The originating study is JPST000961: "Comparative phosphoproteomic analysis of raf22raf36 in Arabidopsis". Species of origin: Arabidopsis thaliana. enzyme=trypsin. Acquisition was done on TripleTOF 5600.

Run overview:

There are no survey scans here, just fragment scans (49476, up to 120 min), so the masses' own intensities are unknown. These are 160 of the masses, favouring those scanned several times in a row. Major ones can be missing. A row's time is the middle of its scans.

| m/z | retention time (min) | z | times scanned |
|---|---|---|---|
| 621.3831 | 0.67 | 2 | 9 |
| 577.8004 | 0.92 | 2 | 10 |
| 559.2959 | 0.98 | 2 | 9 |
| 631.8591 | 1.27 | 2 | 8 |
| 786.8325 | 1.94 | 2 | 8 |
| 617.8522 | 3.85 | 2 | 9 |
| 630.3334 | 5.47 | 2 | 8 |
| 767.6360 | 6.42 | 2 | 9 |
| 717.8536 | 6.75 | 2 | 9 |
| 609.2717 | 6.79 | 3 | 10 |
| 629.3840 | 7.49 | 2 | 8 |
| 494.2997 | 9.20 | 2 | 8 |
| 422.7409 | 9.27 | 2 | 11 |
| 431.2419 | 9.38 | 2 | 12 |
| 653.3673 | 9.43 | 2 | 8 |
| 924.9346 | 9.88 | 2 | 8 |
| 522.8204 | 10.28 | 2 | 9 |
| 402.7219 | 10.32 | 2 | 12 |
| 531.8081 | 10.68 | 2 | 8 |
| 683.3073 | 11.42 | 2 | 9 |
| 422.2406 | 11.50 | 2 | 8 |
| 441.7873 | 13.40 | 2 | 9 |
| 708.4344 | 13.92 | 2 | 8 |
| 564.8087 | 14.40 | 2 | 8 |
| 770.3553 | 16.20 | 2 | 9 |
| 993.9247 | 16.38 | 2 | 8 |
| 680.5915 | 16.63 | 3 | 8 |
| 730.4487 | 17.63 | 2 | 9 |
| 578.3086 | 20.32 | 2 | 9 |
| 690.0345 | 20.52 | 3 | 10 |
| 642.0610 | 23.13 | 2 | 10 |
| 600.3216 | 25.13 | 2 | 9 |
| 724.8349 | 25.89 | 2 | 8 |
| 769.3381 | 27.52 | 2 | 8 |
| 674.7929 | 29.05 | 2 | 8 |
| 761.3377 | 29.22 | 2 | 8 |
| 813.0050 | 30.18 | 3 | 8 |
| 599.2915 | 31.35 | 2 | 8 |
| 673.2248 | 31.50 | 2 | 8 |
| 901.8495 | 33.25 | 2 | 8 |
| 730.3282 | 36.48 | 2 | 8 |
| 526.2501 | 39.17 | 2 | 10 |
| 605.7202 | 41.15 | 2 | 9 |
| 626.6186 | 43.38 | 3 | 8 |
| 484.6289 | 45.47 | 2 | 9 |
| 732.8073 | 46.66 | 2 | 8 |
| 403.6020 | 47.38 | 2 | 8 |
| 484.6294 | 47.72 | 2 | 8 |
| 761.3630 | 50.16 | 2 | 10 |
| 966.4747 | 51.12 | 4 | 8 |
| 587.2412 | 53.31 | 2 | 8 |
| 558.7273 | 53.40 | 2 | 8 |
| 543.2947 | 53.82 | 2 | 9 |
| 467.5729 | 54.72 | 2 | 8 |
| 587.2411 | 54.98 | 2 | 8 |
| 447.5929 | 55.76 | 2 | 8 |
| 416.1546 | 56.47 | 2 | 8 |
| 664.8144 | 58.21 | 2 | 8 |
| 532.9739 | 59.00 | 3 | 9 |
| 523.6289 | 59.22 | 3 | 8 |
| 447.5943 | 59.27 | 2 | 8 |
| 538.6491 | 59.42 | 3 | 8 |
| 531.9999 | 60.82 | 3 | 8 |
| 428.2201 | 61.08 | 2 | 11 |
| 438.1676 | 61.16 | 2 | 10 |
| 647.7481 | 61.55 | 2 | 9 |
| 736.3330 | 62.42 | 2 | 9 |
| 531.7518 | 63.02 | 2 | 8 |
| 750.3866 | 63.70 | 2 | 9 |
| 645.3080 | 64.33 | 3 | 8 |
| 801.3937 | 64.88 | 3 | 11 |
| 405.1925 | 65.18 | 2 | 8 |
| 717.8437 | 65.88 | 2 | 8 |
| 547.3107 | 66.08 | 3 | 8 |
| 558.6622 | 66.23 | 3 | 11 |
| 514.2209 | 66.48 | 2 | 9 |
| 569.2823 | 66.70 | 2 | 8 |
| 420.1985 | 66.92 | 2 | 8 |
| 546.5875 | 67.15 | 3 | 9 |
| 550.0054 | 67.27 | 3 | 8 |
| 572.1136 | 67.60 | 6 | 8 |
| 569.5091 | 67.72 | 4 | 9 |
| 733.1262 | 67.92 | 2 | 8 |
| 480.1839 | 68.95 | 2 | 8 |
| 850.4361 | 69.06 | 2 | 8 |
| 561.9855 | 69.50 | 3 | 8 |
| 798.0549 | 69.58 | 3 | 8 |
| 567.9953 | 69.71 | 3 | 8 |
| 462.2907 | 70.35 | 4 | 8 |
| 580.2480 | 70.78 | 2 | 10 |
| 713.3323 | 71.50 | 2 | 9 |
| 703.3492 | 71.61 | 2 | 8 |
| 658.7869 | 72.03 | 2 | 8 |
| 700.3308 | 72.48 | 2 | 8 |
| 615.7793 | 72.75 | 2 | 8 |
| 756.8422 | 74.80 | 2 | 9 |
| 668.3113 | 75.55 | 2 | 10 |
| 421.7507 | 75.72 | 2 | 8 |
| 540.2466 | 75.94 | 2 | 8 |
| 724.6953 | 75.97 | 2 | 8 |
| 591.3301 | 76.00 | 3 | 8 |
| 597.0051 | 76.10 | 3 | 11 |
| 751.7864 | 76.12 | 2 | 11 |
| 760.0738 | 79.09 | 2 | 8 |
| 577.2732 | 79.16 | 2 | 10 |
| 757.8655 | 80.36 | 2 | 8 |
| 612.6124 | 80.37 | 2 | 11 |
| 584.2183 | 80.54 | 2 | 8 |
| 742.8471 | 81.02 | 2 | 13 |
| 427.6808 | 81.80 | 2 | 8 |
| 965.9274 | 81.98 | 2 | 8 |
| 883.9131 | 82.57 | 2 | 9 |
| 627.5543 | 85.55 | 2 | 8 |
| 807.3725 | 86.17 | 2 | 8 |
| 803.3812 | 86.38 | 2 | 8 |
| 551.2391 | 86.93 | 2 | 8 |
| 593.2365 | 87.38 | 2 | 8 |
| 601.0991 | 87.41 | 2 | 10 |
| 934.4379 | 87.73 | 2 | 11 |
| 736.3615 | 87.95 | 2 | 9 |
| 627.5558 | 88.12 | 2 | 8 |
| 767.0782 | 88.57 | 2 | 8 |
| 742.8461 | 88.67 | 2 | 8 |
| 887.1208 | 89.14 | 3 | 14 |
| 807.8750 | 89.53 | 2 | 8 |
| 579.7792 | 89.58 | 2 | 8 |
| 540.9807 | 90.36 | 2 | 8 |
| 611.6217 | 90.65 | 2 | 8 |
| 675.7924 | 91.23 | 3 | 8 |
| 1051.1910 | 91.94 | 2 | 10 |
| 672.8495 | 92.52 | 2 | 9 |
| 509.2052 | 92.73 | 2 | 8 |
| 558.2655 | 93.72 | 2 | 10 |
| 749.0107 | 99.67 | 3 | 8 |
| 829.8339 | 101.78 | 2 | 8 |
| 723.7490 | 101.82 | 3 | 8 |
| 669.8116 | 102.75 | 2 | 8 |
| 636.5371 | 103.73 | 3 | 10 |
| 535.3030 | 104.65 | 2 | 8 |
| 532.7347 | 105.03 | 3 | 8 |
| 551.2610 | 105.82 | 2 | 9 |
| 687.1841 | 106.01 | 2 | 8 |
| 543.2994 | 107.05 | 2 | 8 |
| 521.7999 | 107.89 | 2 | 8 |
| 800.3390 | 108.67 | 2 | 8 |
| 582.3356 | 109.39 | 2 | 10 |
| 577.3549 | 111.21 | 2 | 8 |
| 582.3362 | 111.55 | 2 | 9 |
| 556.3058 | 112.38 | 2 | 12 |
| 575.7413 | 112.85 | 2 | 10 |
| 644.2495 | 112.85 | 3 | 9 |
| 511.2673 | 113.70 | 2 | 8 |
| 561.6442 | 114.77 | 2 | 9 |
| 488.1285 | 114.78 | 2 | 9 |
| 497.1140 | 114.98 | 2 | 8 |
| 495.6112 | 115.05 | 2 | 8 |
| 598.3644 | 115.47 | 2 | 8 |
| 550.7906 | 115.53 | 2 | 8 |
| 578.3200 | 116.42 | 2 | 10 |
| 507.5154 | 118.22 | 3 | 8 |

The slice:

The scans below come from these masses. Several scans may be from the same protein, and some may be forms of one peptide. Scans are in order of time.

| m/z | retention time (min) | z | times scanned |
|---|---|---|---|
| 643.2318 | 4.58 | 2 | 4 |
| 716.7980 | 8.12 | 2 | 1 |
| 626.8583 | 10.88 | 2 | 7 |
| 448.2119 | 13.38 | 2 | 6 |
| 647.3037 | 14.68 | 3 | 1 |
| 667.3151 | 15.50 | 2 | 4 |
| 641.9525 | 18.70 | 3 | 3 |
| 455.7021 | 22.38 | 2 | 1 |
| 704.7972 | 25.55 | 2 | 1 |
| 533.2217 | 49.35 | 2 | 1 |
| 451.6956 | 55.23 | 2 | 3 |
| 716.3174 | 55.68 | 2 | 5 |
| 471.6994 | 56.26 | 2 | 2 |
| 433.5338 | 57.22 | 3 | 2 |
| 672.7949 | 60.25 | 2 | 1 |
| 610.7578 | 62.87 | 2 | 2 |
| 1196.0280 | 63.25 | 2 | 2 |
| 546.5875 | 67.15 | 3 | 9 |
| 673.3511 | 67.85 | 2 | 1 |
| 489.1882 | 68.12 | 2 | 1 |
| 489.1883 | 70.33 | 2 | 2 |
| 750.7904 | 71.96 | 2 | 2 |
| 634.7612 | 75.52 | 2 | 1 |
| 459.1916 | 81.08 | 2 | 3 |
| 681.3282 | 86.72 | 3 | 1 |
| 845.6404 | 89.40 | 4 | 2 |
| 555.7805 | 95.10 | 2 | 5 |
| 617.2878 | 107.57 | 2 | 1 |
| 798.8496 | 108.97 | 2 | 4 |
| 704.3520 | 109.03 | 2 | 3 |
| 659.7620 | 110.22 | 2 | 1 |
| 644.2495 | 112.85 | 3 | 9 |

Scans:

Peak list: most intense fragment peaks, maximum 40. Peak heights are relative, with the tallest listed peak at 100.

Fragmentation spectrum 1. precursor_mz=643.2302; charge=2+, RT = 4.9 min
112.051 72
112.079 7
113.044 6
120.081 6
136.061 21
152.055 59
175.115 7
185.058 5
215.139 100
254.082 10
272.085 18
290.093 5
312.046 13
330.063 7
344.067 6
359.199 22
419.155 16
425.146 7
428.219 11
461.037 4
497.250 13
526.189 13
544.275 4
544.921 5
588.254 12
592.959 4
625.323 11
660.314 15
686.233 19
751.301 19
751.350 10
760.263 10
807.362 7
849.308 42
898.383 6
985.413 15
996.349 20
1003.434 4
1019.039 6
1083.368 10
Rank 1: DSSFYC[+57.0215]S[+79.9663]PSR (near certain, 98%)
Source protein: Root phototropism protein 3 (RPT3, Q9FMF5)
Interpreted peaks:
y1 +R: 175.115
y3 +PS: 359.199
y4 +S[+79.9663]: 526.189
y5 +C[+57.0215]: 686.233
y6 +Y: 849.308
y6++: 425.146
y7 +F: 996.349
y8 +S: 1083.368
b3 +DSS: 290.093
b6 +FYC[+57.0215]: 760.263
y4-H3PO4: 428.219
y5-H3PO4: 588.254
y6-H3PO4: 751.301
y7-H3PO4: 898.383
y8-H3PO4: 985.413
b2-H2O: 185.058
b3-H2O: 272.085
b4-H2O: 419.155
imm(F): 120.081

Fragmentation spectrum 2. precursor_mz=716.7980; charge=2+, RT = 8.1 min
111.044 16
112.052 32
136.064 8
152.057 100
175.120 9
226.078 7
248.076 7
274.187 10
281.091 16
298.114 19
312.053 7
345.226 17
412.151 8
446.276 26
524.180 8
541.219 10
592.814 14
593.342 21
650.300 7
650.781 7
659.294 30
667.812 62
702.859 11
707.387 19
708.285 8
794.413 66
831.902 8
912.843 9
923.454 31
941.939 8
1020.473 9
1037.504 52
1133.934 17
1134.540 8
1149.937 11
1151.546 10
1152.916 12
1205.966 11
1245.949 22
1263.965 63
Rank 1: S[+79.9663]NNNESNFTAVR (near certain, 99%)
Source protein: BEL1-like homeodomain protein 2 (BLH2, Q9SW80)
Interpreted peaks:
y1 +R: 175.120
y2 +V: 274.187
y3 +A: 345.226
y4 +T: 446.276
y5 +F: 593.342
y6 +N: 707.387
y7 +S: 794.413
y8 +E: 923.454
y9 +N: 1037.504
y10 +N: 1151.546
y9-NH3: 1020.473
b3-H3PO4: 298.114
precursor-H3PO4++: 667.812
precursor-NH3++: 708.285

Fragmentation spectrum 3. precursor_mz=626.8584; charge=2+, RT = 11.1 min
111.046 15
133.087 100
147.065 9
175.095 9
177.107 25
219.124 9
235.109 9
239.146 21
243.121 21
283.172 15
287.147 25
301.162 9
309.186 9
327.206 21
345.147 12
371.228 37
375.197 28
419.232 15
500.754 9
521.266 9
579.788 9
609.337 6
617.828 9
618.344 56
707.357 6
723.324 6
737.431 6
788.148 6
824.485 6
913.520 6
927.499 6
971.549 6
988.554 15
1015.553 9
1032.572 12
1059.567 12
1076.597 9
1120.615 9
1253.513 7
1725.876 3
Rank 1: no peptide assigned

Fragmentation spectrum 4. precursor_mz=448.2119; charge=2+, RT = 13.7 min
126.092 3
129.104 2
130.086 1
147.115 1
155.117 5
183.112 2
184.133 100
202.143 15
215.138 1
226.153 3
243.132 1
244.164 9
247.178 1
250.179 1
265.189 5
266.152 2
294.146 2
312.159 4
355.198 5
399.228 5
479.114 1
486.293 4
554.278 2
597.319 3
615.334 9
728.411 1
Rank 1: S[+79.9663]LEIEPK (very likely, 85%); VT[+79.9663]EIEPK (long shot, 10%)
More than one sequence is compatible with the scan.
Source protein: Splicing factor, CC1-like protein (At2g16940, F4ILE1)
Interpreted peaks (top candidate):
y1 +K: 147.115
y2 +P: 244.164
y4 +IE: 486.293
y5 +E: 615.334
y6 +L: 728.411
y1-NH3: 130.086
y2-H2O: 226.153
y3-H2O: 355.198
y5-H2O: 597.319
b2-H3PO4: 183.112
b3-H3PO4: 312.159
b5-H3PO4: 554.278
precursor-H3PO4++: 399.228

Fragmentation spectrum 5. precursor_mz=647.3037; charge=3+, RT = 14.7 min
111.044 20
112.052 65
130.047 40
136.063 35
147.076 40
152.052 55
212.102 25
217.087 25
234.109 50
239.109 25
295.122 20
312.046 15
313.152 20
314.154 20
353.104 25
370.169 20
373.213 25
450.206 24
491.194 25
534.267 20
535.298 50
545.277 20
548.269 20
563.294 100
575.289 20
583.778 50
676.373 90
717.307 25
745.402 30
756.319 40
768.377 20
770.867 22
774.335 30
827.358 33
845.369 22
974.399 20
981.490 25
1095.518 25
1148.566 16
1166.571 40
Rank 1: HTGPGILSM[+15.9949]ANAGPNTNGSQ (near certain, 99%)
Source protein: Peptidyl-prolyl cis-trans isomerase CYP20-3, chloroplastic (CYP20-3, P34791)
Interpreted peaks:
y1 +Q: 147.076
y2 +S: 234.109
y7: 717.307
y8 +G: 774.335
y9 +A: 845.369
b2 +HT: 239.109
b5 +GPG: 450.206
b6 +I: 563.294
b7 +L: 676.373
b10 +SM[+15.9949]A: 981.490
b11 +N: 1095.518
b11++: 548.269
b12 +A: 1166.571
b12++: 583.778
b16++: 768.377
y1-NH3: 130.047
y8-H2O: 756.319
y9-H2O: 827.358
b6-H2O: 545.277
b8-H2O: 745.402
b12-H2O: 1148.566
a6: 535.298
int. PN: 212.102
int. GPNT: 370.169

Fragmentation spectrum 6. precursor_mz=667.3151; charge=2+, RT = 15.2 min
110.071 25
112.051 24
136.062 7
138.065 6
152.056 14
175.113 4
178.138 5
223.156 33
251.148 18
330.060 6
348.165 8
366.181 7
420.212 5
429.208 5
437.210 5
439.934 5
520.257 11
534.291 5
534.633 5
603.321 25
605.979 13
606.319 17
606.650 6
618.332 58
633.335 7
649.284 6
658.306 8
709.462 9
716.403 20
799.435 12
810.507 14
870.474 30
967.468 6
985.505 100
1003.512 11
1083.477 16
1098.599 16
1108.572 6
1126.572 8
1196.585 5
Rank 1: HIDAT[+79.9663]LGSGNLR (near certain, 99%)
Source protein: MOB kinase activator-like 1A (MOB1A, Q9FHI1) (or a close relative)
Interpreted peaks:
y6: 603.321
y7 +L: 716.403
y10 +DAT[+79.9663]: 1083.477
y11 +I: 1196.585
b2 +HI: 251.148
b3 +D: 366.181
b4 +A: 437.210
y8-H3PO4: 799.435
y9-H3PO4: 870.474
y10-H3PO4: 985.505
y11-H3PO4: 1098.599
b3-H2O: 348.165
b5-H3PO4: 520.257
b6-H3PO4: 633.335
a2: 223.156
precursor-H3PO4++: 618.332
precursor-H2O++: 658.306
imm(H): 110.071

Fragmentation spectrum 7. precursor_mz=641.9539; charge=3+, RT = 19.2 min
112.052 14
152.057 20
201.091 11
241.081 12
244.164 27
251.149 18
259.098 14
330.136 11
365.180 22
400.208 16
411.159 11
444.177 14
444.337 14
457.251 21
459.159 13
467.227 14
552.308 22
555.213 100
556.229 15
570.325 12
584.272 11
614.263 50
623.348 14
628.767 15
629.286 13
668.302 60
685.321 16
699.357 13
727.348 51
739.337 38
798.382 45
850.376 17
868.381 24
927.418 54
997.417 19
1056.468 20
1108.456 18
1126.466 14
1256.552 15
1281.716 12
Rank 1: LHSEM[+15.9949]IAEEEAIGSS[+79.9663]PK (very likely, 95%)
Source protein: SH3 domain-containing protein 1 (SH3P1, Q9C865)
Interpreted peaks:
y2 +PK: 244.164
y3 +S[+79.9663]: 411.159
y5 +GS: 555.213
y6 +I: 668.302
y7 +A: 739.337
y8 +E: 868.381
y9 +E: 997.417
y10 +E: 1126.466
b2 +LH: 251.149
b4 +SE: 467.227
b5 +M[+15.9949]: 614.263
b6 +I: 727.348
b7 +A: 798.382
b8 +E: 927.418
b9 +E: 1056.468
b11 +EA: 1256.552
b11++: 628.767
b12++ +I: 685.321
y6-H3PO4: 570.325
y8-H2O: 850.376
y10-H2O: 1108.456

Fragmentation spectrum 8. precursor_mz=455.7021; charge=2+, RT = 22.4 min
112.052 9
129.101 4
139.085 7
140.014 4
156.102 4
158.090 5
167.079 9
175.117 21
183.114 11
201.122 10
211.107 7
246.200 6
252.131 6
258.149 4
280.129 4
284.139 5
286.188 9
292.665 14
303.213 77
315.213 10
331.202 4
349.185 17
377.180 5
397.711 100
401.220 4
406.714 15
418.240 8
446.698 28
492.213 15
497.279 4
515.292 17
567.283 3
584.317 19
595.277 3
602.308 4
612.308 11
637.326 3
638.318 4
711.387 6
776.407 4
Rank 1: EVS[+79.9663]PDKR (very likely, 90%)
Source protein: Serine/arginine-rich splicing factor SC35 (SC35, Q9FMG4)
Interpreted peaks:
y1 +R: 175.117
y2 +K: 303.213
y3 +D: 418.240
y4 +P: 515.292
y4++: 258.149
y1-NH3: 158.090
y2-NH3: 286.188
y4-H2O: 497.279
y5-H3PO4: 584.317
b2-H2O: 211.107
b6-H3PO4: 638.318
a2: 201.122
precursor-H3PO4++: 406.714
precursor-H2O++: 446.698

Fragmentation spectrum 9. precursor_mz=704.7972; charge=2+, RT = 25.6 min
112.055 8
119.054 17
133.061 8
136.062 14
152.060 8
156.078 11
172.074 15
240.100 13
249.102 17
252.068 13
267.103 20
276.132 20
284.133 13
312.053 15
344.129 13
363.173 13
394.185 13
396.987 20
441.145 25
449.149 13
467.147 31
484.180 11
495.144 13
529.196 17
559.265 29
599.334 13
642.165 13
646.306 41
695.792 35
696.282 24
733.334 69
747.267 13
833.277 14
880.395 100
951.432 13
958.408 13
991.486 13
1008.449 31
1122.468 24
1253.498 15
Rank 1: NGDNGAFSSFQQH (near certain, 99%)
Source protein: Nuclear pore complex protein NUP50A (NUP50A, Q9C829)
Interpreted peaks:
y1 +H: 156.078
y2 +Q: 284.133
y4 +FQ: 559.265
y5 +S: 646.306
y6 +S: 733.334
y7 +F: 880.395
y8 +A: 951.432
y9 +G: 1008.449
b2 +NG: 172.074
b6: 529.196
b12: 1253.498
y3-H2O: 394.185
b5-NH3: 441.145
precursor-H2O++: 695.792
precursor-NH3++: 696.282
int. FQ: 276.132

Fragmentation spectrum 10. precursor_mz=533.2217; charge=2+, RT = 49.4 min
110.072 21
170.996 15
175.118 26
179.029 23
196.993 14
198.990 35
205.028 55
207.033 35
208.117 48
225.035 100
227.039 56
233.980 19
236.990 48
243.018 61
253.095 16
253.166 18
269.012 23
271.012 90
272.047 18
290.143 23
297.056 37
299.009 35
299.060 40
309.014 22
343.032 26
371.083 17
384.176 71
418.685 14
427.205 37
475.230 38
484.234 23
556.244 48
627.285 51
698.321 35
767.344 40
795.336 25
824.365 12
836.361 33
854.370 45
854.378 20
Rank 1: ISS[+79.9663]AAEHDR (near certain, 98%)
Source protein: hypothetical protein (AT9943_LOCUS1095, A0A7G2DT88)
Interpreted peaks:
y1 +R: 175.118
y2 +D: 290.143
y3 +H: 427.205
y4 +E: 556.244
y5 +A: 627.285
y6 +A: 698.321
y7-H3PO4: 767.344
y7-H3PO4++: 384.176
y8-H3PO4: 854.378
precursor-H3PO4++: 484.234
imm(H): 110.072

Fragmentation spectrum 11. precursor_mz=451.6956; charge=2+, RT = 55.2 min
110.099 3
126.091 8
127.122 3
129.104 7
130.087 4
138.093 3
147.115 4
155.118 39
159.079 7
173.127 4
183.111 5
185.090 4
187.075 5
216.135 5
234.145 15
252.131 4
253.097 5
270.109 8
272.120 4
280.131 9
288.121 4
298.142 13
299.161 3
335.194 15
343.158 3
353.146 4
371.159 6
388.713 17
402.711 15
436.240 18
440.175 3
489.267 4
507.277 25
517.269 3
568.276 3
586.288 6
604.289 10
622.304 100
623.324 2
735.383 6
Rank 1: S[+79.9663]IDATTSK (near certain, 99%)
Source protein: Protein WVD2-like 4 (WDL4, Q9SJ62)
Interpreted peaks:
y1 +K: 147.115
y2 +S: 234.145
y3 +T: 335.194
y4 +T: 436.240
y5 +A: 507.277
y6 +D: 622.304
y7 +I: 735.383
y1-NH3: 130.087
y2-H2O: 216.135
y5-H2O: 489.267
y6-H2O: 604.289
b2-H3PO4: 183.111
b3-H3PO4: 298.142
a2: 253.097
precursor-H3PO4++: 402.711
int. DAT-H2O: 270.109
int. DAT: 288.121

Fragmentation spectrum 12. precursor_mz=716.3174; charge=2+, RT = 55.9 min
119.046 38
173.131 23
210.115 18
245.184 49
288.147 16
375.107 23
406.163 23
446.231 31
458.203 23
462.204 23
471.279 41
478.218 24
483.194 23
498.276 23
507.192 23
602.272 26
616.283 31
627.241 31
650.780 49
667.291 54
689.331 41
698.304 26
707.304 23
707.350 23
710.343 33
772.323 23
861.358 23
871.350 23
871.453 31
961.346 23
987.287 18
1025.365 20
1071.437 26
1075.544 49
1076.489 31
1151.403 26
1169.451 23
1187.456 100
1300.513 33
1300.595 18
Rank 1: TVSGTSSSSS[+79.9663]PELI (long shot, 25%); TVSGTS[+79.9663]SSSSPELI (long shot, 20%); TVSGTSSSS[+79.9663]SPELI (long shot, 15%); TVSGTSS[+79.9663]SSSPELI (long shot, 15%)
The peaks do not settle the modification site.
Source protein: Protein phosphatase inhibitor 2 (I-2, Q9LTK0), if the peptide is right
Interpreted peaks (top candidate):
y2 +LI: 245.184
y4 +PE: 471.279
b5: 446.231
b10: 961.346
b12 +PE: 1187.456
b13 +L: 1300.513
b7-H2O: 602.272
b12-H2O: 1169.451
a2: 173.131
precursor-H2O++: 707.304

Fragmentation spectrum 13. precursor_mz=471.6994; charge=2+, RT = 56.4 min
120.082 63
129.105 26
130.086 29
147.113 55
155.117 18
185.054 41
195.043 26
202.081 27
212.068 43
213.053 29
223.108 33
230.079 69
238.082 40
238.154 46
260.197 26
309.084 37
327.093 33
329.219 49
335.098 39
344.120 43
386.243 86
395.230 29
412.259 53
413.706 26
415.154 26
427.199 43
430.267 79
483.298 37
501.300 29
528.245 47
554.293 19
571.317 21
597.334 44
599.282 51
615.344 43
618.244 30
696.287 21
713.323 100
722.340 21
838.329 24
Rank 1: DNNATS[+79.9663]IK (near certain, 98%)
Source protein: Protein kinase domain-containing protein (AN1_LOCUS6378, A0A654EQ67)
Interpreted peaks:
y1 +K: 147.113
y2 +I: 260.197
y3 +S[+79.9663]: 427.199
y4 +T: 528.245
y5 +A: 599.282
y6 +N: 713.323
b2 +DN: 230.079
b3 +N: 344.120
b4 +A: 415.154
y1-NH3: 130.086
y3-H3PO4: 329.219
y4-H3PO4: 430.267
y5-H3PO4: 501.300
y6-H3PO4: 615.344
b2-H2O: 212.068
b2-NH3: 213.053
b3-NH3: 327.093
a2: 202.081

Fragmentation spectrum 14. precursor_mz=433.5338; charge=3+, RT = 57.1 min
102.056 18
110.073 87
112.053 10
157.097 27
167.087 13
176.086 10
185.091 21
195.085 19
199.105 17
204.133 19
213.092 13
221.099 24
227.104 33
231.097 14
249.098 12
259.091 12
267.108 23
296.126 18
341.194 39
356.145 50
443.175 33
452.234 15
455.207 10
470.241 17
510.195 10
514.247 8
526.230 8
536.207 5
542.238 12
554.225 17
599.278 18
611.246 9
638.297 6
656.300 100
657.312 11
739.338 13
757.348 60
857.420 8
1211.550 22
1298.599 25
Rank 1: SPEEVTGEEHGK (near certain, 99%)
Source protein: PYK10-binding protein 1 (PBP1, O04314) (or a close relative)
Interpreted peaks:
y2 +GK: 204.133
y3 +H: 341.194
y4 +E: 470.241
y5 +E: 599.278
y6 +G: 656.300
y7 +T: 757.348
y11: 1211.550
b2 +SP: 185.091
b4 +EE: 443.175
b5 +V: 542.238
y4-H2O: 452.234
y4-NH3++: 227.104
y6-H2O: 638.297
y7-H2O: 739.338
b3-H2O: 296.126
a2: 157.097
a5: 514.247
int. HG: 195.085
int. EE-CO: 231.097
int. EH-H2O: 249.098
int. EE: 259.091
int. EH: 267.108
int. PEE: 356.145
imm(E): 102.056
imm(H): 110.073

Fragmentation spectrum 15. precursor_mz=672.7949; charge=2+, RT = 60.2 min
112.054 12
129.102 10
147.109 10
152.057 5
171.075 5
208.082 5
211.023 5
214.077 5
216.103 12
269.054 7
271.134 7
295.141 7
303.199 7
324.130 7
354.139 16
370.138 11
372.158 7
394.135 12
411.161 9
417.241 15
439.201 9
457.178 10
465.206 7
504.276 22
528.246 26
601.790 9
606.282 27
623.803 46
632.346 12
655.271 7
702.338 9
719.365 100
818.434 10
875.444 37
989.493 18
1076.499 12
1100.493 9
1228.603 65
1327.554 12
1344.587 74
Rank 1: S[+79.9663]TSNGVSQSNGVK (toss-up, 60%); ST[+79.9663]SNGVSQSNGVK (long shot, 35%)
The peaks do not settle the modification site.
Source protein: Armadillo repeat only 2 (ARO2, Q9FKW5)
Interpreted peaks (top candidate):
y3 +GVK: 303.199
y4 +N: 417.241
y5 +S: 504.276
y6 +Q: 632.346
y7 +S: 719.365
y8 +V: 818.434
y9 +G: 875.444
y10 +N: 989.493
b2 +S[+79.9663]T: 269.054
y1-H2O: 129.102
y7-NH3: 702.338
b2-H3PO4: 171.075
b4-H3PO4: 372.158
b6-H3PO4: 528.246
b12-H3PO4: 1100.493
precursor-H3PO4++: 623.803

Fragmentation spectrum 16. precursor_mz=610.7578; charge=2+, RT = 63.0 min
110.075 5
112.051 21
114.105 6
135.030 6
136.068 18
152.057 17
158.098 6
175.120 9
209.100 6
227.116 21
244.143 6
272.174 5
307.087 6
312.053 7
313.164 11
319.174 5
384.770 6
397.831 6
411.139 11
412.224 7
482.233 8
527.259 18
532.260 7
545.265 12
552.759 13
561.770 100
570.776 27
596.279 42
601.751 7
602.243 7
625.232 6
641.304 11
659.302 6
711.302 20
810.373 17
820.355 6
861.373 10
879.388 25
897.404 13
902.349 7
Rank 1: SRS[+79.9663]VDNYGSR (very likely, 95%)
Source protein: Clathrin interactor EPSIN 2 (EPSIN2, Q67YI9)
Interpreted peaks:
y1 +R: 175.120
y3 +GS: 319.174
y4 +Y: 482.233
y5 +N: 596.279
y6 +D: 711.302
y7 +V: 810.373
b2 +SR: 244.143
b3 +S[+79.9663]: 411.139
b5 +VD: 625.232
b7 +NY: 902.349
y8-H3PO4: 879.388
b2-NH3: 227.116
b3-H3PO4: 313.164
b4-H3PO4: 412.224
b5-H3PO4: 527.259
b6-H3PO4: 641.304
b8-H3PO4: 861.373
precursor-H3PO4++: 561.770
precursor-H2O++: 601.751
precursor-NH3++: 602.243

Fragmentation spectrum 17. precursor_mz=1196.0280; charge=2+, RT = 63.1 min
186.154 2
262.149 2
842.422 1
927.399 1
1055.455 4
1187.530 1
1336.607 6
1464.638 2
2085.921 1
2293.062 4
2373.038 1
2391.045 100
Rank 1: KFS[+79.9663]EQNIGAPPSYEEAVSDSR (toss-up, 60%)
Source protein: Clathrin interactor EPSIN 2 (EPSIN2, Q67YI9), if the peptide is right
Interpreted peaks:
y2 +SR: 262.149
y14: 1464.638
b7: 927.399
b9 +GA: 1055.455
b12 +PPS: 1336.607
precursor-NH3++: 1187.530
precursor: 2391.045

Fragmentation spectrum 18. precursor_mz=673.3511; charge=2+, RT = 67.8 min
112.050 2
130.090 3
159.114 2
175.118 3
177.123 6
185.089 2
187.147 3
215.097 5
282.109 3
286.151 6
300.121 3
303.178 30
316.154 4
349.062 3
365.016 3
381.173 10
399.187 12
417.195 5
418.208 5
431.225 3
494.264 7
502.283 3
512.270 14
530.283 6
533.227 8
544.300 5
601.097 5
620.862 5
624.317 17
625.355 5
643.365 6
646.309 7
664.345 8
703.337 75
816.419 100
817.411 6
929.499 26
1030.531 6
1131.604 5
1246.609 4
Rank 1: VDTTILGLDDQR (near certain, 99%)
Source protein: Glucose-1-phosphate adenylyltransferase small subunit, chloroplastic (APS1, P55228)
Interpreted peaks:
y1 +R: 175.118
y2 +Q: 303.178
y3 +D: 418.208
y4 +D: 533.227
y5 +L: 646.309
y6 +G: 703.337
y7 +L: 816.419
y8 +I: 929.499
y10 +TT: 1131.604
y11 +D: 1246.609
b3 +VDT: 316.154
b4 +T: 417.195
b5 +I: 530.283
b6 +L: 643.365
y2-NH3: 286.151
b4-H2O: 399.187
b5-H2O: 512.270
b6-H2O: 625.355
a5: 502.283
precursor-H2O++: 664.345

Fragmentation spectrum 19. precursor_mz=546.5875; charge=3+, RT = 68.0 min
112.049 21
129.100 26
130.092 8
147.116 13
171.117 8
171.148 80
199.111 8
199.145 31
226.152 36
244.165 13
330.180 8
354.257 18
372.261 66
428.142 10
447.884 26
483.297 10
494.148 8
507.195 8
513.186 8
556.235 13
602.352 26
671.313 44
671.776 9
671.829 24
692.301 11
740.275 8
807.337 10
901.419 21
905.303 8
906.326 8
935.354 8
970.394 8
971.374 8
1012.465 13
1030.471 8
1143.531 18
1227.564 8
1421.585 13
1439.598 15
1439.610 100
Rank 1: VVPTNQDS[+79.9663]DTEPKK (likely, 80%); VVPT[+79.9663]NQDSDTEPKK (long shot, 10%)
The peaks do not settle the modification site.
Source protein: Neurofilament protein-like protein (At3g05900, F4J9K9)
Interpreted peaks (top candidate):
y3 +PKK: 372.261
y5 +TE: 602.352
y11++: 671.776
y12 +P: 1439.610
b2 +VV: 199.145
y4-H2O: 483.297
y10-H3PO4: 1143.531
y12-H2O: 1421.585
y12-H3PO4++: 671.313
a2: 171.148
int. PTNQD: 556.235

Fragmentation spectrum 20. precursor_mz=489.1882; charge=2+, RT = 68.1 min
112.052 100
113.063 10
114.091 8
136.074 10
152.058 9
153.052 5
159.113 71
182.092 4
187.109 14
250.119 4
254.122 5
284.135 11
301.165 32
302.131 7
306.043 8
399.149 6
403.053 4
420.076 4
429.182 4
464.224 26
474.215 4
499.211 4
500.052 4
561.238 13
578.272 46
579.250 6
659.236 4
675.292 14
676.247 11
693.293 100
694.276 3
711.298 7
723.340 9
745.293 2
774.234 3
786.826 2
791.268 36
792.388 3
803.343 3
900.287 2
Rank 1: SVDNYGS[+79.9663]R (near certain, 98%)
Source protein: Clathrin interactor EPSIN 2 (EPSIN2, Q67YI9)
Interpreted peaks:
y5: 676.247
y6 +D: 791.268
b2 +SV: 187.109
b3 +D: 302.131
b5 +NY: 579.250
y3-H3PO4: 301.165
y4-H3PO4: 464.224
y5-H3PO4: 578.272
y6-H3PO4: 693.293
y6-NH3: 774.234
b4-NH3: 399.149
b5-H2O: 561.238
a2: 159.113
imm(Y): 136.074

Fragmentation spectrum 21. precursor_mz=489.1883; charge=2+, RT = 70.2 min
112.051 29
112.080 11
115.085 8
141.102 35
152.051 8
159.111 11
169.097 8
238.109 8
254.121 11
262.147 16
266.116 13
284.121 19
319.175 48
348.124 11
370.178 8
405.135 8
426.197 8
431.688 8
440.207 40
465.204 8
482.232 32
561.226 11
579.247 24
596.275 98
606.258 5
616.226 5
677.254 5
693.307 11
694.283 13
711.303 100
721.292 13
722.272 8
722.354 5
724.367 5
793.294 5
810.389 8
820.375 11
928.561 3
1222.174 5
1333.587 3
Compared with scan 16, this peptide measures about 243.14 Da lighter. The peaks in common include that scan's y3, y4, y5, y6 and y7.
Rank 1: S[+79.9663]VDNYGSR (near certain, 99%)
Source protein: Clathrin interactor EPSIN 2 (EPSIN2, Q67YI9)
Interpreted peaks:
y2 +SR: 262.147
y3 +G: 319.175
y4 +Y: 482.232
y5 +N: 596.275
y6 +D: 711.303
y7 +V: 810.389
y4-NH3: 465.204
y5-NH3: 579.247
y6-H2O: 693.307
y6-NH3: 694.283
b2-H3PO4: 169.097
b3-H3PO4: 284.121
b5-H3PO4: 561.226
precursor-H3PO4++: 440.207

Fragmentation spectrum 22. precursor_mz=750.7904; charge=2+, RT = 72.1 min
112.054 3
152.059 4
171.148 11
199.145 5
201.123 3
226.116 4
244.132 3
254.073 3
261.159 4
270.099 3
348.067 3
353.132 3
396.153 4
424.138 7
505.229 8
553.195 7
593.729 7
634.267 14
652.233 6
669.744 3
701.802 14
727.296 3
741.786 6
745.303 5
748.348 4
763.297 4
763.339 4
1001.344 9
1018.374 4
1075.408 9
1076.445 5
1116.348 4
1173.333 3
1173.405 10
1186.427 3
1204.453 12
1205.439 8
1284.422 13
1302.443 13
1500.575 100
Rank 1: VVEGDS[+79.9663]AEEDENK (near certain, 99%)
Source protein: Translocase of chloroplast 159, chloroplastic (TOC159, O81283)
Interpreted peaks:
y2 +NK: 261.159
y4 +DE: 505.229
y5 +E: 634.267
y6 +E: 763.297
y8 +S[+79.9663]A: 1001.344
y10 +GD: 1173.405
y11 +E: 1302.443
b2 +VV: 199.145
y2-NH3: 244.132
y6-H2O: 745.303
y10-H3PO4: 1075.408
y11-H3PO4: 1204.453
y11-H2O: 1284.422
a2: 171.148
precursor-H3PO4++: 701.802
precursor-H2O++: 741.786
precursor: 1500.575

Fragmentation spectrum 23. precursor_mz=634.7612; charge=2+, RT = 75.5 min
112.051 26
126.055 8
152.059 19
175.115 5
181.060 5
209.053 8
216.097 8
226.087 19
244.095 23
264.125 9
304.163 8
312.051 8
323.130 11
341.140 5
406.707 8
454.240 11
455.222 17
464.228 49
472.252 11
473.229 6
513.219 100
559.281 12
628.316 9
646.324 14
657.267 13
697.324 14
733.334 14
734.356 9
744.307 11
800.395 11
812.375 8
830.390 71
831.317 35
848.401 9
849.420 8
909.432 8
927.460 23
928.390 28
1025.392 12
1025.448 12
Rank 1: ENPPSSSS[+79.9663]VER (very likely, 85%); ENPPSSS[+79.9663]SVER (long shot, 15%)
The peaks do not settle the modification site.
Source protein: hypothetical protein (AT9943_LOCUS11890, A0A7G2ESJ9)
Interpreted peaks (top candidate):
y2 +ER: 304.163
y5 +SS[+79.9663]V: 657.267
y6 +S: 744.307
y7 +S: 831.317
y8 +P: 928.390
y9 +P: 1025.448
y9++: 513.219
b2 +EN: 244.095
b3 +P: 341.140
y4-H3PO4: 472.252
y5-H3PO4: 559.281
y6-H3PO4: 646.324
y7-H3PO4: 733.334
y8-H3PO4: 830.390
y9-H3PO4: 927.460
y9-H3PO4++: 464.228
b2-H2O: 226.087
b3-H2O: 323.130
a2: 216.097

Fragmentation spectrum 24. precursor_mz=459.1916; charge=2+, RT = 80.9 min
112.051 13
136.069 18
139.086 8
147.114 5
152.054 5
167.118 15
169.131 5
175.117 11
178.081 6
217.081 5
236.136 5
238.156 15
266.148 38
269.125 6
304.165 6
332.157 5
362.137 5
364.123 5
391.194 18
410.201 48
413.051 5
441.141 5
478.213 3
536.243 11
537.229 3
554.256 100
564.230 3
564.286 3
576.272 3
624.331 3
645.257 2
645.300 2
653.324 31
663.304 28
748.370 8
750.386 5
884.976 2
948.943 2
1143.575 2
Rank 1: S[+79.9663]PVYSER (near certain, 99%)
Source protein: Clathrin interactor EPSIN 2 (EPSIN2, Q67YI9) (or a close relative)
Interpreted peaks:
y1 +R: 175.117
y2 +E: 304.165
y3 +S: 391.194
y4 +Y: 554.256
y5 +V: 653.324
y6 +P: 750.386
b3 +S[+79.9663]PV: 364.123
y4-H2O: 536.243
y4-NH3: 537.229
b3-H3PO4: 266.148
b6-H3PO4: 645.300
precursor-H3PO4++: 410.201
int. SE: 217.081

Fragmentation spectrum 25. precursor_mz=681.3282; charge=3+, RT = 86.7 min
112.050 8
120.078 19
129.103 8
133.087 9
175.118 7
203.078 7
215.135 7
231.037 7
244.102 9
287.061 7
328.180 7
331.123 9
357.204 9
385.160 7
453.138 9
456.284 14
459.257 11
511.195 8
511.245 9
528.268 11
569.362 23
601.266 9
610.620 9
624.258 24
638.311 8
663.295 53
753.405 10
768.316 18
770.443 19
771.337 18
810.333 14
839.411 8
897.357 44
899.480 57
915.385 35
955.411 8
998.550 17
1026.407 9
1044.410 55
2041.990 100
Rank 1: KLDVISNEVFSNC[+305.0682]LR (very likely, 85%)
Source protein: Fructose-1,6-bisphosphatase 1, chloroplastic (CFBP1, P25851)
Interpreted peaks:
y1 +R: 175.118
y4 +NC[+305.0682]L: 810.333
y5 +S: 897.357
y6 +F: 1044.410
b4: 456.284
b5 +I: 569.362
b7 +SN: 770.443
b8 +E: 899.480
b9 +V: 998.550
y6-H2O: 1026.407
b7-NH3: 753.405
int. SNE: 331.123
imm(F): 120.078

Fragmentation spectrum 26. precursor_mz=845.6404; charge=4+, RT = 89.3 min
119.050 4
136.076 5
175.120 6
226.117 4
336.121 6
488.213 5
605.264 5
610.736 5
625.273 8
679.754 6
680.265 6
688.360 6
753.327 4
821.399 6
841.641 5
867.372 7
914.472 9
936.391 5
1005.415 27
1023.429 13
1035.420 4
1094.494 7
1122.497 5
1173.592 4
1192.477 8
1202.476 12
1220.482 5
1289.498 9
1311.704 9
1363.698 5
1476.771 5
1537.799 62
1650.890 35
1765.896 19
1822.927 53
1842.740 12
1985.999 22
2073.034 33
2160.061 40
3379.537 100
Rank 1: PQFDHQNS[+79.9663]SVSSYGDLPELQRPETSPLDR (very likely, 90%); PQFDHQNSS[+79.9663]VSSYGDLPELQRPETSPLDR (long shot, 10%)
The peaks do not settle the modification site.
Source protein: Regulator of Vps4 activity in the MVB pathway protein (ISTL1, F4HUX0)
Interpreted peaks (top candidate):
y1 +R: 175.120
y6: 688.360
y8 +PE: 914.472
y11 +LQR: 1311.704
y13 +PE: 1537.799
y14 +L: 1650.890
y15 +D: 1765.896
y16 +G: 1822.927
y17 +Y: 1985.999
y18 +S: 2073.034
y19 +S: 2160.061
y21++ +SV: 1173.592
b2 +PQ: 226.117
b4 +FD: 488.213
b5 +H: 625.273
b6 +Q: 753.327
b7 +N: 867.372
b10 +S[+79.9663]SV: 1220.482
b10++: 610.736
b16: 1842.740
b8-H3PO4: 936.391
b9-H3PO4: 1023.429
b10-H3PO4: 1122.497
b10-H2O: 1202.476
b11-H2O: 1289.498
b11-H3PO4++: 605.264
a10: 1192.477
precursor: 3379.537
int. YGD: 336.121
imm(Y): 136.076

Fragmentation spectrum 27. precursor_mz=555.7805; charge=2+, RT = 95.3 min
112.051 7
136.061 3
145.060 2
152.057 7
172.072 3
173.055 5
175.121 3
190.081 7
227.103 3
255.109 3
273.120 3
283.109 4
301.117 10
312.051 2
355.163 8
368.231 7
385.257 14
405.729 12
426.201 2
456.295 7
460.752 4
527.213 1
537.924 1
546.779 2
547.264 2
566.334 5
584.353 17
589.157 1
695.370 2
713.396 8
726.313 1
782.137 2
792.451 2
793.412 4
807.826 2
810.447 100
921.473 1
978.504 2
Rank 1: N[+0.9840]GQPEQAPLR (very likely, 95%)
Source protein: PYK10-binding protein 1 (PBP1, O04314)
Interpreted peaks:
y1 +R: 175.121
y3 +PL: 385.257
y4 +A: 456.295
y5 +Q: 584.353
y6 +E: 713.396
y7 +P: 810.447
y7++: 405.729
b2 +N[+0.9840]G: 173.055
b3 +Q: 301.117
b5 +PE: 527.213
b7 +QA: 726.313
y3-NH3: 368.231
y8-NH3: 921.473
y8-H2O++: 460.752
y9-NH3: 978.504
b3-H2O: 283.109
a2: 145.060
a3: 273.120
precursor-H2O++: 546.779
precursor-NH3++: 547.264
int. PE: 227.103
int. QPE: 355.163
int. PEQA: 426.201

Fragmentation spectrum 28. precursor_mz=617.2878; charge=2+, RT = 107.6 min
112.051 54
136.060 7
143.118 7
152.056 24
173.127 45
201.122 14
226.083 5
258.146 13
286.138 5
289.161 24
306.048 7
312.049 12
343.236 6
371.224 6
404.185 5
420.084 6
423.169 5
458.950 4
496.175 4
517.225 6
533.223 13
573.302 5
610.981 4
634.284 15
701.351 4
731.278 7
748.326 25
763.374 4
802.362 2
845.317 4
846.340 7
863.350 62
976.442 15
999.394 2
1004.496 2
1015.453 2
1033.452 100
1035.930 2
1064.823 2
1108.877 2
Rank 1: SIGLDNTEDNR (near certain, 99%)
Source protein: Fructose-bisphosphate aldolase 3, chloroplastic (FBA3, Q9ZU52)
Interpreted peaks:
y2 +NR: 289.161
y3 +D: 404.185
y4 +E: 533.223
y5 +T: 634.284
y6 +N: 748.326
y7 +D: 863.350
y8 +L: 976.442
y9 +G: 1033.452
y9++: 517.225
b2 +SI: 201.122
b3 +G: 258.146
b4 +L: 371.224
b7 +DNT: 701.351
y7-H2O++: 423.169
y9-H2O: 1015.453
a2: 173.127
a4: 343.236
int. GLD: 286.138

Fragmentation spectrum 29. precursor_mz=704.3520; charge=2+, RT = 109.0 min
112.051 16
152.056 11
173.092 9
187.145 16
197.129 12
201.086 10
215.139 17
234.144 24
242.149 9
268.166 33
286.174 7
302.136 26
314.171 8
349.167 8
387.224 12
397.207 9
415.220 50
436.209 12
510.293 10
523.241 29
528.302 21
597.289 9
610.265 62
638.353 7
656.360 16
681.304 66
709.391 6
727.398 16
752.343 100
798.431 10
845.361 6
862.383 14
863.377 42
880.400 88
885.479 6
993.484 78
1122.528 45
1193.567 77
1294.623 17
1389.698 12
Rank 1: ITAELQAASSSDSK (near certain, 99%)
Source protein: Beta carbonic anhydrase 2, chloroplastic (BCA2, P42737)
Interpreted peaks:
y2 +SK: 234.144
y3 +D: 349.167
y4 +S: 436.209
y5 +S: 523.241
y6 +S: 610.265
y7 +A: 681.304
y8 +A: 752.343
y9 +Q: 880.400
y10 +L: 993.484
y11 +E: 1122.528
y12 +A: 1193.567
y12++: 597.289
y13 +T: 1294.623
b2 +IT: 215.139
b3 +A: 286.174
b4 +E: 415.220
b5 +L: 528.302
b6 +Q: 656.360
b7 +A: 727.398
b8 +A: 798.431
b9 +S: 885.479
y9-H2O: 862.383
y9-NH3: 863.377
b2-H2O: 197.129
b3-H2O: 268.166
b4-H2O: 397.207
b5-H2O: 510.293
b6-H2O: 638.353
b7-H2O: 709.391
a2: 187.145
a4: 387.224
int. TA: 173.092
int. AE: 201.086
int. LQ: 242.149
int. TAE: 302.136
int. AEL: 314.171

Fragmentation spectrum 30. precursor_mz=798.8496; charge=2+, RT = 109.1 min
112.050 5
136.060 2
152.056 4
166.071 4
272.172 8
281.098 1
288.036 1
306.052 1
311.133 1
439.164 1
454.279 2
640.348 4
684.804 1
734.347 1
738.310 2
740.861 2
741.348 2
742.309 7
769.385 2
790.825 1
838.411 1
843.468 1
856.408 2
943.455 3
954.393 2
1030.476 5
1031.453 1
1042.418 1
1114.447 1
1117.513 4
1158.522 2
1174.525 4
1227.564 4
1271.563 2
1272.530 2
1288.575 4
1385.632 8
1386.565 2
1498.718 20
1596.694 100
Rank 1: IPNGSSSSEGEIS[+79.9663]PR (near certain, 99%)
Source protein: SIT4 phosphatase-associated family protein (At3g45190, F4J5I0)
Interpreted peaks:
y2 +PR: 272.172
y3 +S[+79.9663]: 439.164
y6 +GEI: 738.310
y8 +SE: 954.393
y12: 1272.530
y13 +N: 1386.565
y14++ +P: 742.309
b12: 1158.522
y4-H3PO4: 454.279
y6-H3PO4: 640.348
y7-H3PO4: 769.385
y8-H3PO4: 856.408
y9-H3PO4: 943.455
y10-H3PO4: 1030.476
y11-H3PO4: 1117.513
y12-H3PO4: 1174.525
y13-H3PO4: 1288.575
y14-H3PO4: 1385.632
b13-H3PO4: 1227.564
precursor: 1596.694

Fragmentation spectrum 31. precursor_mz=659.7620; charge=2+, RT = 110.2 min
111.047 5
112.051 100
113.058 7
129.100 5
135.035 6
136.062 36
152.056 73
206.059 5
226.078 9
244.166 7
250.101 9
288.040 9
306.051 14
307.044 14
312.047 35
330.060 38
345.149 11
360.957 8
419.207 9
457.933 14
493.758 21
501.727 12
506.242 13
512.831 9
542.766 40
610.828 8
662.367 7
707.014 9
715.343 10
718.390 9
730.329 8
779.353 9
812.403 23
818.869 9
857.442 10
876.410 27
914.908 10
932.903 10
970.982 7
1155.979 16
Rank 1: SSST[+79.9663]PC[+57.0215]LSPM[+15.9949]R (toss-up, 45%); S[+79.9663]SSTPC[+57.0215]LSPM[+15.9949]R (long shot, 20%); SSS[+79.9663]TPC[+57.0215]LSPM[+15.9949]R (long shot, 15%); SS[+79.9663]STPC[+57.0215]LSPM[+15.9949]R (long shot, 10%)
The peaks do not settle the modification site.
Source protein: Phosphatidylinositol 4-kinase gamma 5 (PI4KG5, Q9C671)
Interpreted peaks (top candidate):
y3 +PM[+15.9949]R: 419.207
y4 +S: 506.242
y6 +C[+57.0215]L: 779.353
y7 +P: 876.410
y7-CH4SO: 812.403

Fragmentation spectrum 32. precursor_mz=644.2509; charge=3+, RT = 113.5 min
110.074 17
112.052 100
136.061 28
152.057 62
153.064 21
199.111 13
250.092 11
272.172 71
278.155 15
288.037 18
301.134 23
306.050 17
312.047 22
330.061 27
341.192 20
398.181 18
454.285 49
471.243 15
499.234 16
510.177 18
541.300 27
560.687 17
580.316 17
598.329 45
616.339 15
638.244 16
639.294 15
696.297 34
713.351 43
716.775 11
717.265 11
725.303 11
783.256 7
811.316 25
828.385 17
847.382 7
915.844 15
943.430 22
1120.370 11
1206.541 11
Rank 1: TPYHPM[+15.9949]M[+15.9949]DDDGSLS[+79.9663]PR (near certain, 99%)
Source protein: Protein phosphatase inhibitor 2 (I-2, Q9LTK0)
Interpreted peaks:
y2 +PR: 272.172
y5 +SLS[+79.9663]: 639.294
y6 +G: 696.297
y12++: 716.775
b2 +TP: 199.111
b4 +YH: 499.234
y3-H3PO4: 341.192
y4-H3PO4: 454.285
y5-H3PO4: 541.300
y6-H3PO4: 598.329
y7-H3PO4: 713.351
y8-H3PO4: 828.385
y9-H3PO4: 943.430
b6-H2O: 725.303
precursor-H2O+++: 638.244
int. YH: 301.134
imm(H): 110.074

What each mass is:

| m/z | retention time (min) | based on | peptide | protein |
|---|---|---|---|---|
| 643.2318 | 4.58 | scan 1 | DSSFYC[+57.0215]S[+79.9663]PSR | RPT3 |
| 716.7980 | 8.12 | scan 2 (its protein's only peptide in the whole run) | S[+79.9663]NNNESNFTAVR | BLH2 (rests on one peptide) |
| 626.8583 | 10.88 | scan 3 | unknown | - |
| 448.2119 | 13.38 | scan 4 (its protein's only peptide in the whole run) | S[+79.9663]LEIEPK | Splicing factor, CC1-like protein (F4ILE1) (rests on one peptide) |
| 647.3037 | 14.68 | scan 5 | HTGPGILSM[+15.9949]ANAGPNTNGSQ | CYP20-3 |
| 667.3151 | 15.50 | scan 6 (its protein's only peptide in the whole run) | HIDAT[+79.9663]LGSGNLR | MOB1A (or a close relative) (rests on one peptide) |
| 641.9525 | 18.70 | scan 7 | LHSEM[+15.9949]IAEEEAIGSS[+79.9663]PK | SH3P1 |
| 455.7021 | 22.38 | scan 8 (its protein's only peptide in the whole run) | EVS[+79.9663]PDKR | SC35 (rests on one peptide) |
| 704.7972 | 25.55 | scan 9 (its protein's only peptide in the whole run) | NGDNGAFSSFQQH | NUP50A (rests on one peptide) |
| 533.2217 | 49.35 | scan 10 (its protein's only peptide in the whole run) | ISS[+79.9663]AAEHDR | hypothetical protein (A0A7G2DT88) (rests on one peptide) |
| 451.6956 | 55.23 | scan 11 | S[+79.9663]IDATTSK | WDL4 |
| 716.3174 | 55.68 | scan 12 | TVSGTSSSSS[+79.9663]PELI (only a guess) | I-2, if the peptide is right |
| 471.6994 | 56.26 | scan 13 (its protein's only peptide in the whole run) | DNNATS[+79.9663]IK | Protein kinase domain-containing protein (A0A654EQ67) (rests on one peptide) |
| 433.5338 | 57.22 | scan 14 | SPEEVTGEEHGK | PBP1 (or a close relative) |
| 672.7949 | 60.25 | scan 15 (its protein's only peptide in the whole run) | S[+79.9663]TSNGVSQSNGVK (site uncertain) | ARO2 (rests on one peptide) |
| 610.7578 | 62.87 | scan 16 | SRS[+79.9663]VDNYGSR | EPSIN2 |
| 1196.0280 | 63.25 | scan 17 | KFS[+79.9663]EQNIGAPPSYEEAVSDSR (uncertain) | EPSIN2, if the peptide is right |
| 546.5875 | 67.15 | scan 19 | VVPTNQDS[+79.9663]DTEPKK (site uncertain) | Neurofilament protein-like protein (F4J9K9) |
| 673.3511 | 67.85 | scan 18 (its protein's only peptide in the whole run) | VDTTILGLDDQR | APS1 (rests on one peptide) |
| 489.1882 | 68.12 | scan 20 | SVDNYGS[+79.9663]R | EPSIN2 |
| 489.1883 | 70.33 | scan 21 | S[+79.9663]VDNYGSR | EPSIN2 |
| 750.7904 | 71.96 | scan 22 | VVEGDS[+79.9663]AEEDENK | TOC159 |
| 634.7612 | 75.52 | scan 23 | ENPPSSSS[+79.9663]VER (site uncertain) | hypothetical protein (A0A7G2ESJ9) |
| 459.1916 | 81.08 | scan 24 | S[+79.9663]PVYSER | EPSIN2 (or a close relative) |
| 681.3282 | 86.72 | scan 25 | KLDVISNEVFSNC[+305.0682]LR | CFBP1 |
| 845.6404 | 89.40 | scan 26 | PQFDHQNS[+79.9663]SVSSYGDLPELQRPETSPLDR (site uncertain) | ISTL1 |
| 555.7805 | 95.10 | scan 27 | N[+0.9840]GQPEQAPLR | PBP1 |
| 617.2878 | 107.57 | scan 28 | SIGLDNTEDNR | FBA3 |
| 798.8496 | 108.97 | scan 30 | IPNGSSSSEGEIS[+79.9663]PR | SIT4 phosphatase-associated family protein (F4J5I0) |
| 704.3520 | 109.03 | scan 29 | ITAELQAASSSDSK | BCA2 |
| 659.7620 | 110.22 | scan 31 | SSST[+79.9663]PC[+57.0215]LSPM[+15.9949]R (site uncertain) | PI4KG5 |
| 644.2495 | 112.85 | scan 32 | TPYHPM[+15.9949]M[+15.9949]DDDGSLS[+79.9663]PR | I-2 |

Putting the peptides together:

- Scans 14 and 27: 2 peptides of PYK10-binding protein 1 (PBP1, O04314). These scans cover residues 47-56 and 196-207 of its 298 residues. 1 of the peptides could also come from a close relative.
- Scans 16, 20, 21 and 24: 3 peptides of Clathrin interactor EPSIN 2 (EPSIN2, Q67YI9). These scans cover residues 234-243 and 301-307 of its 895 residues. 1 of the peptides could also come from a close relative. Scan 17 may belong here too.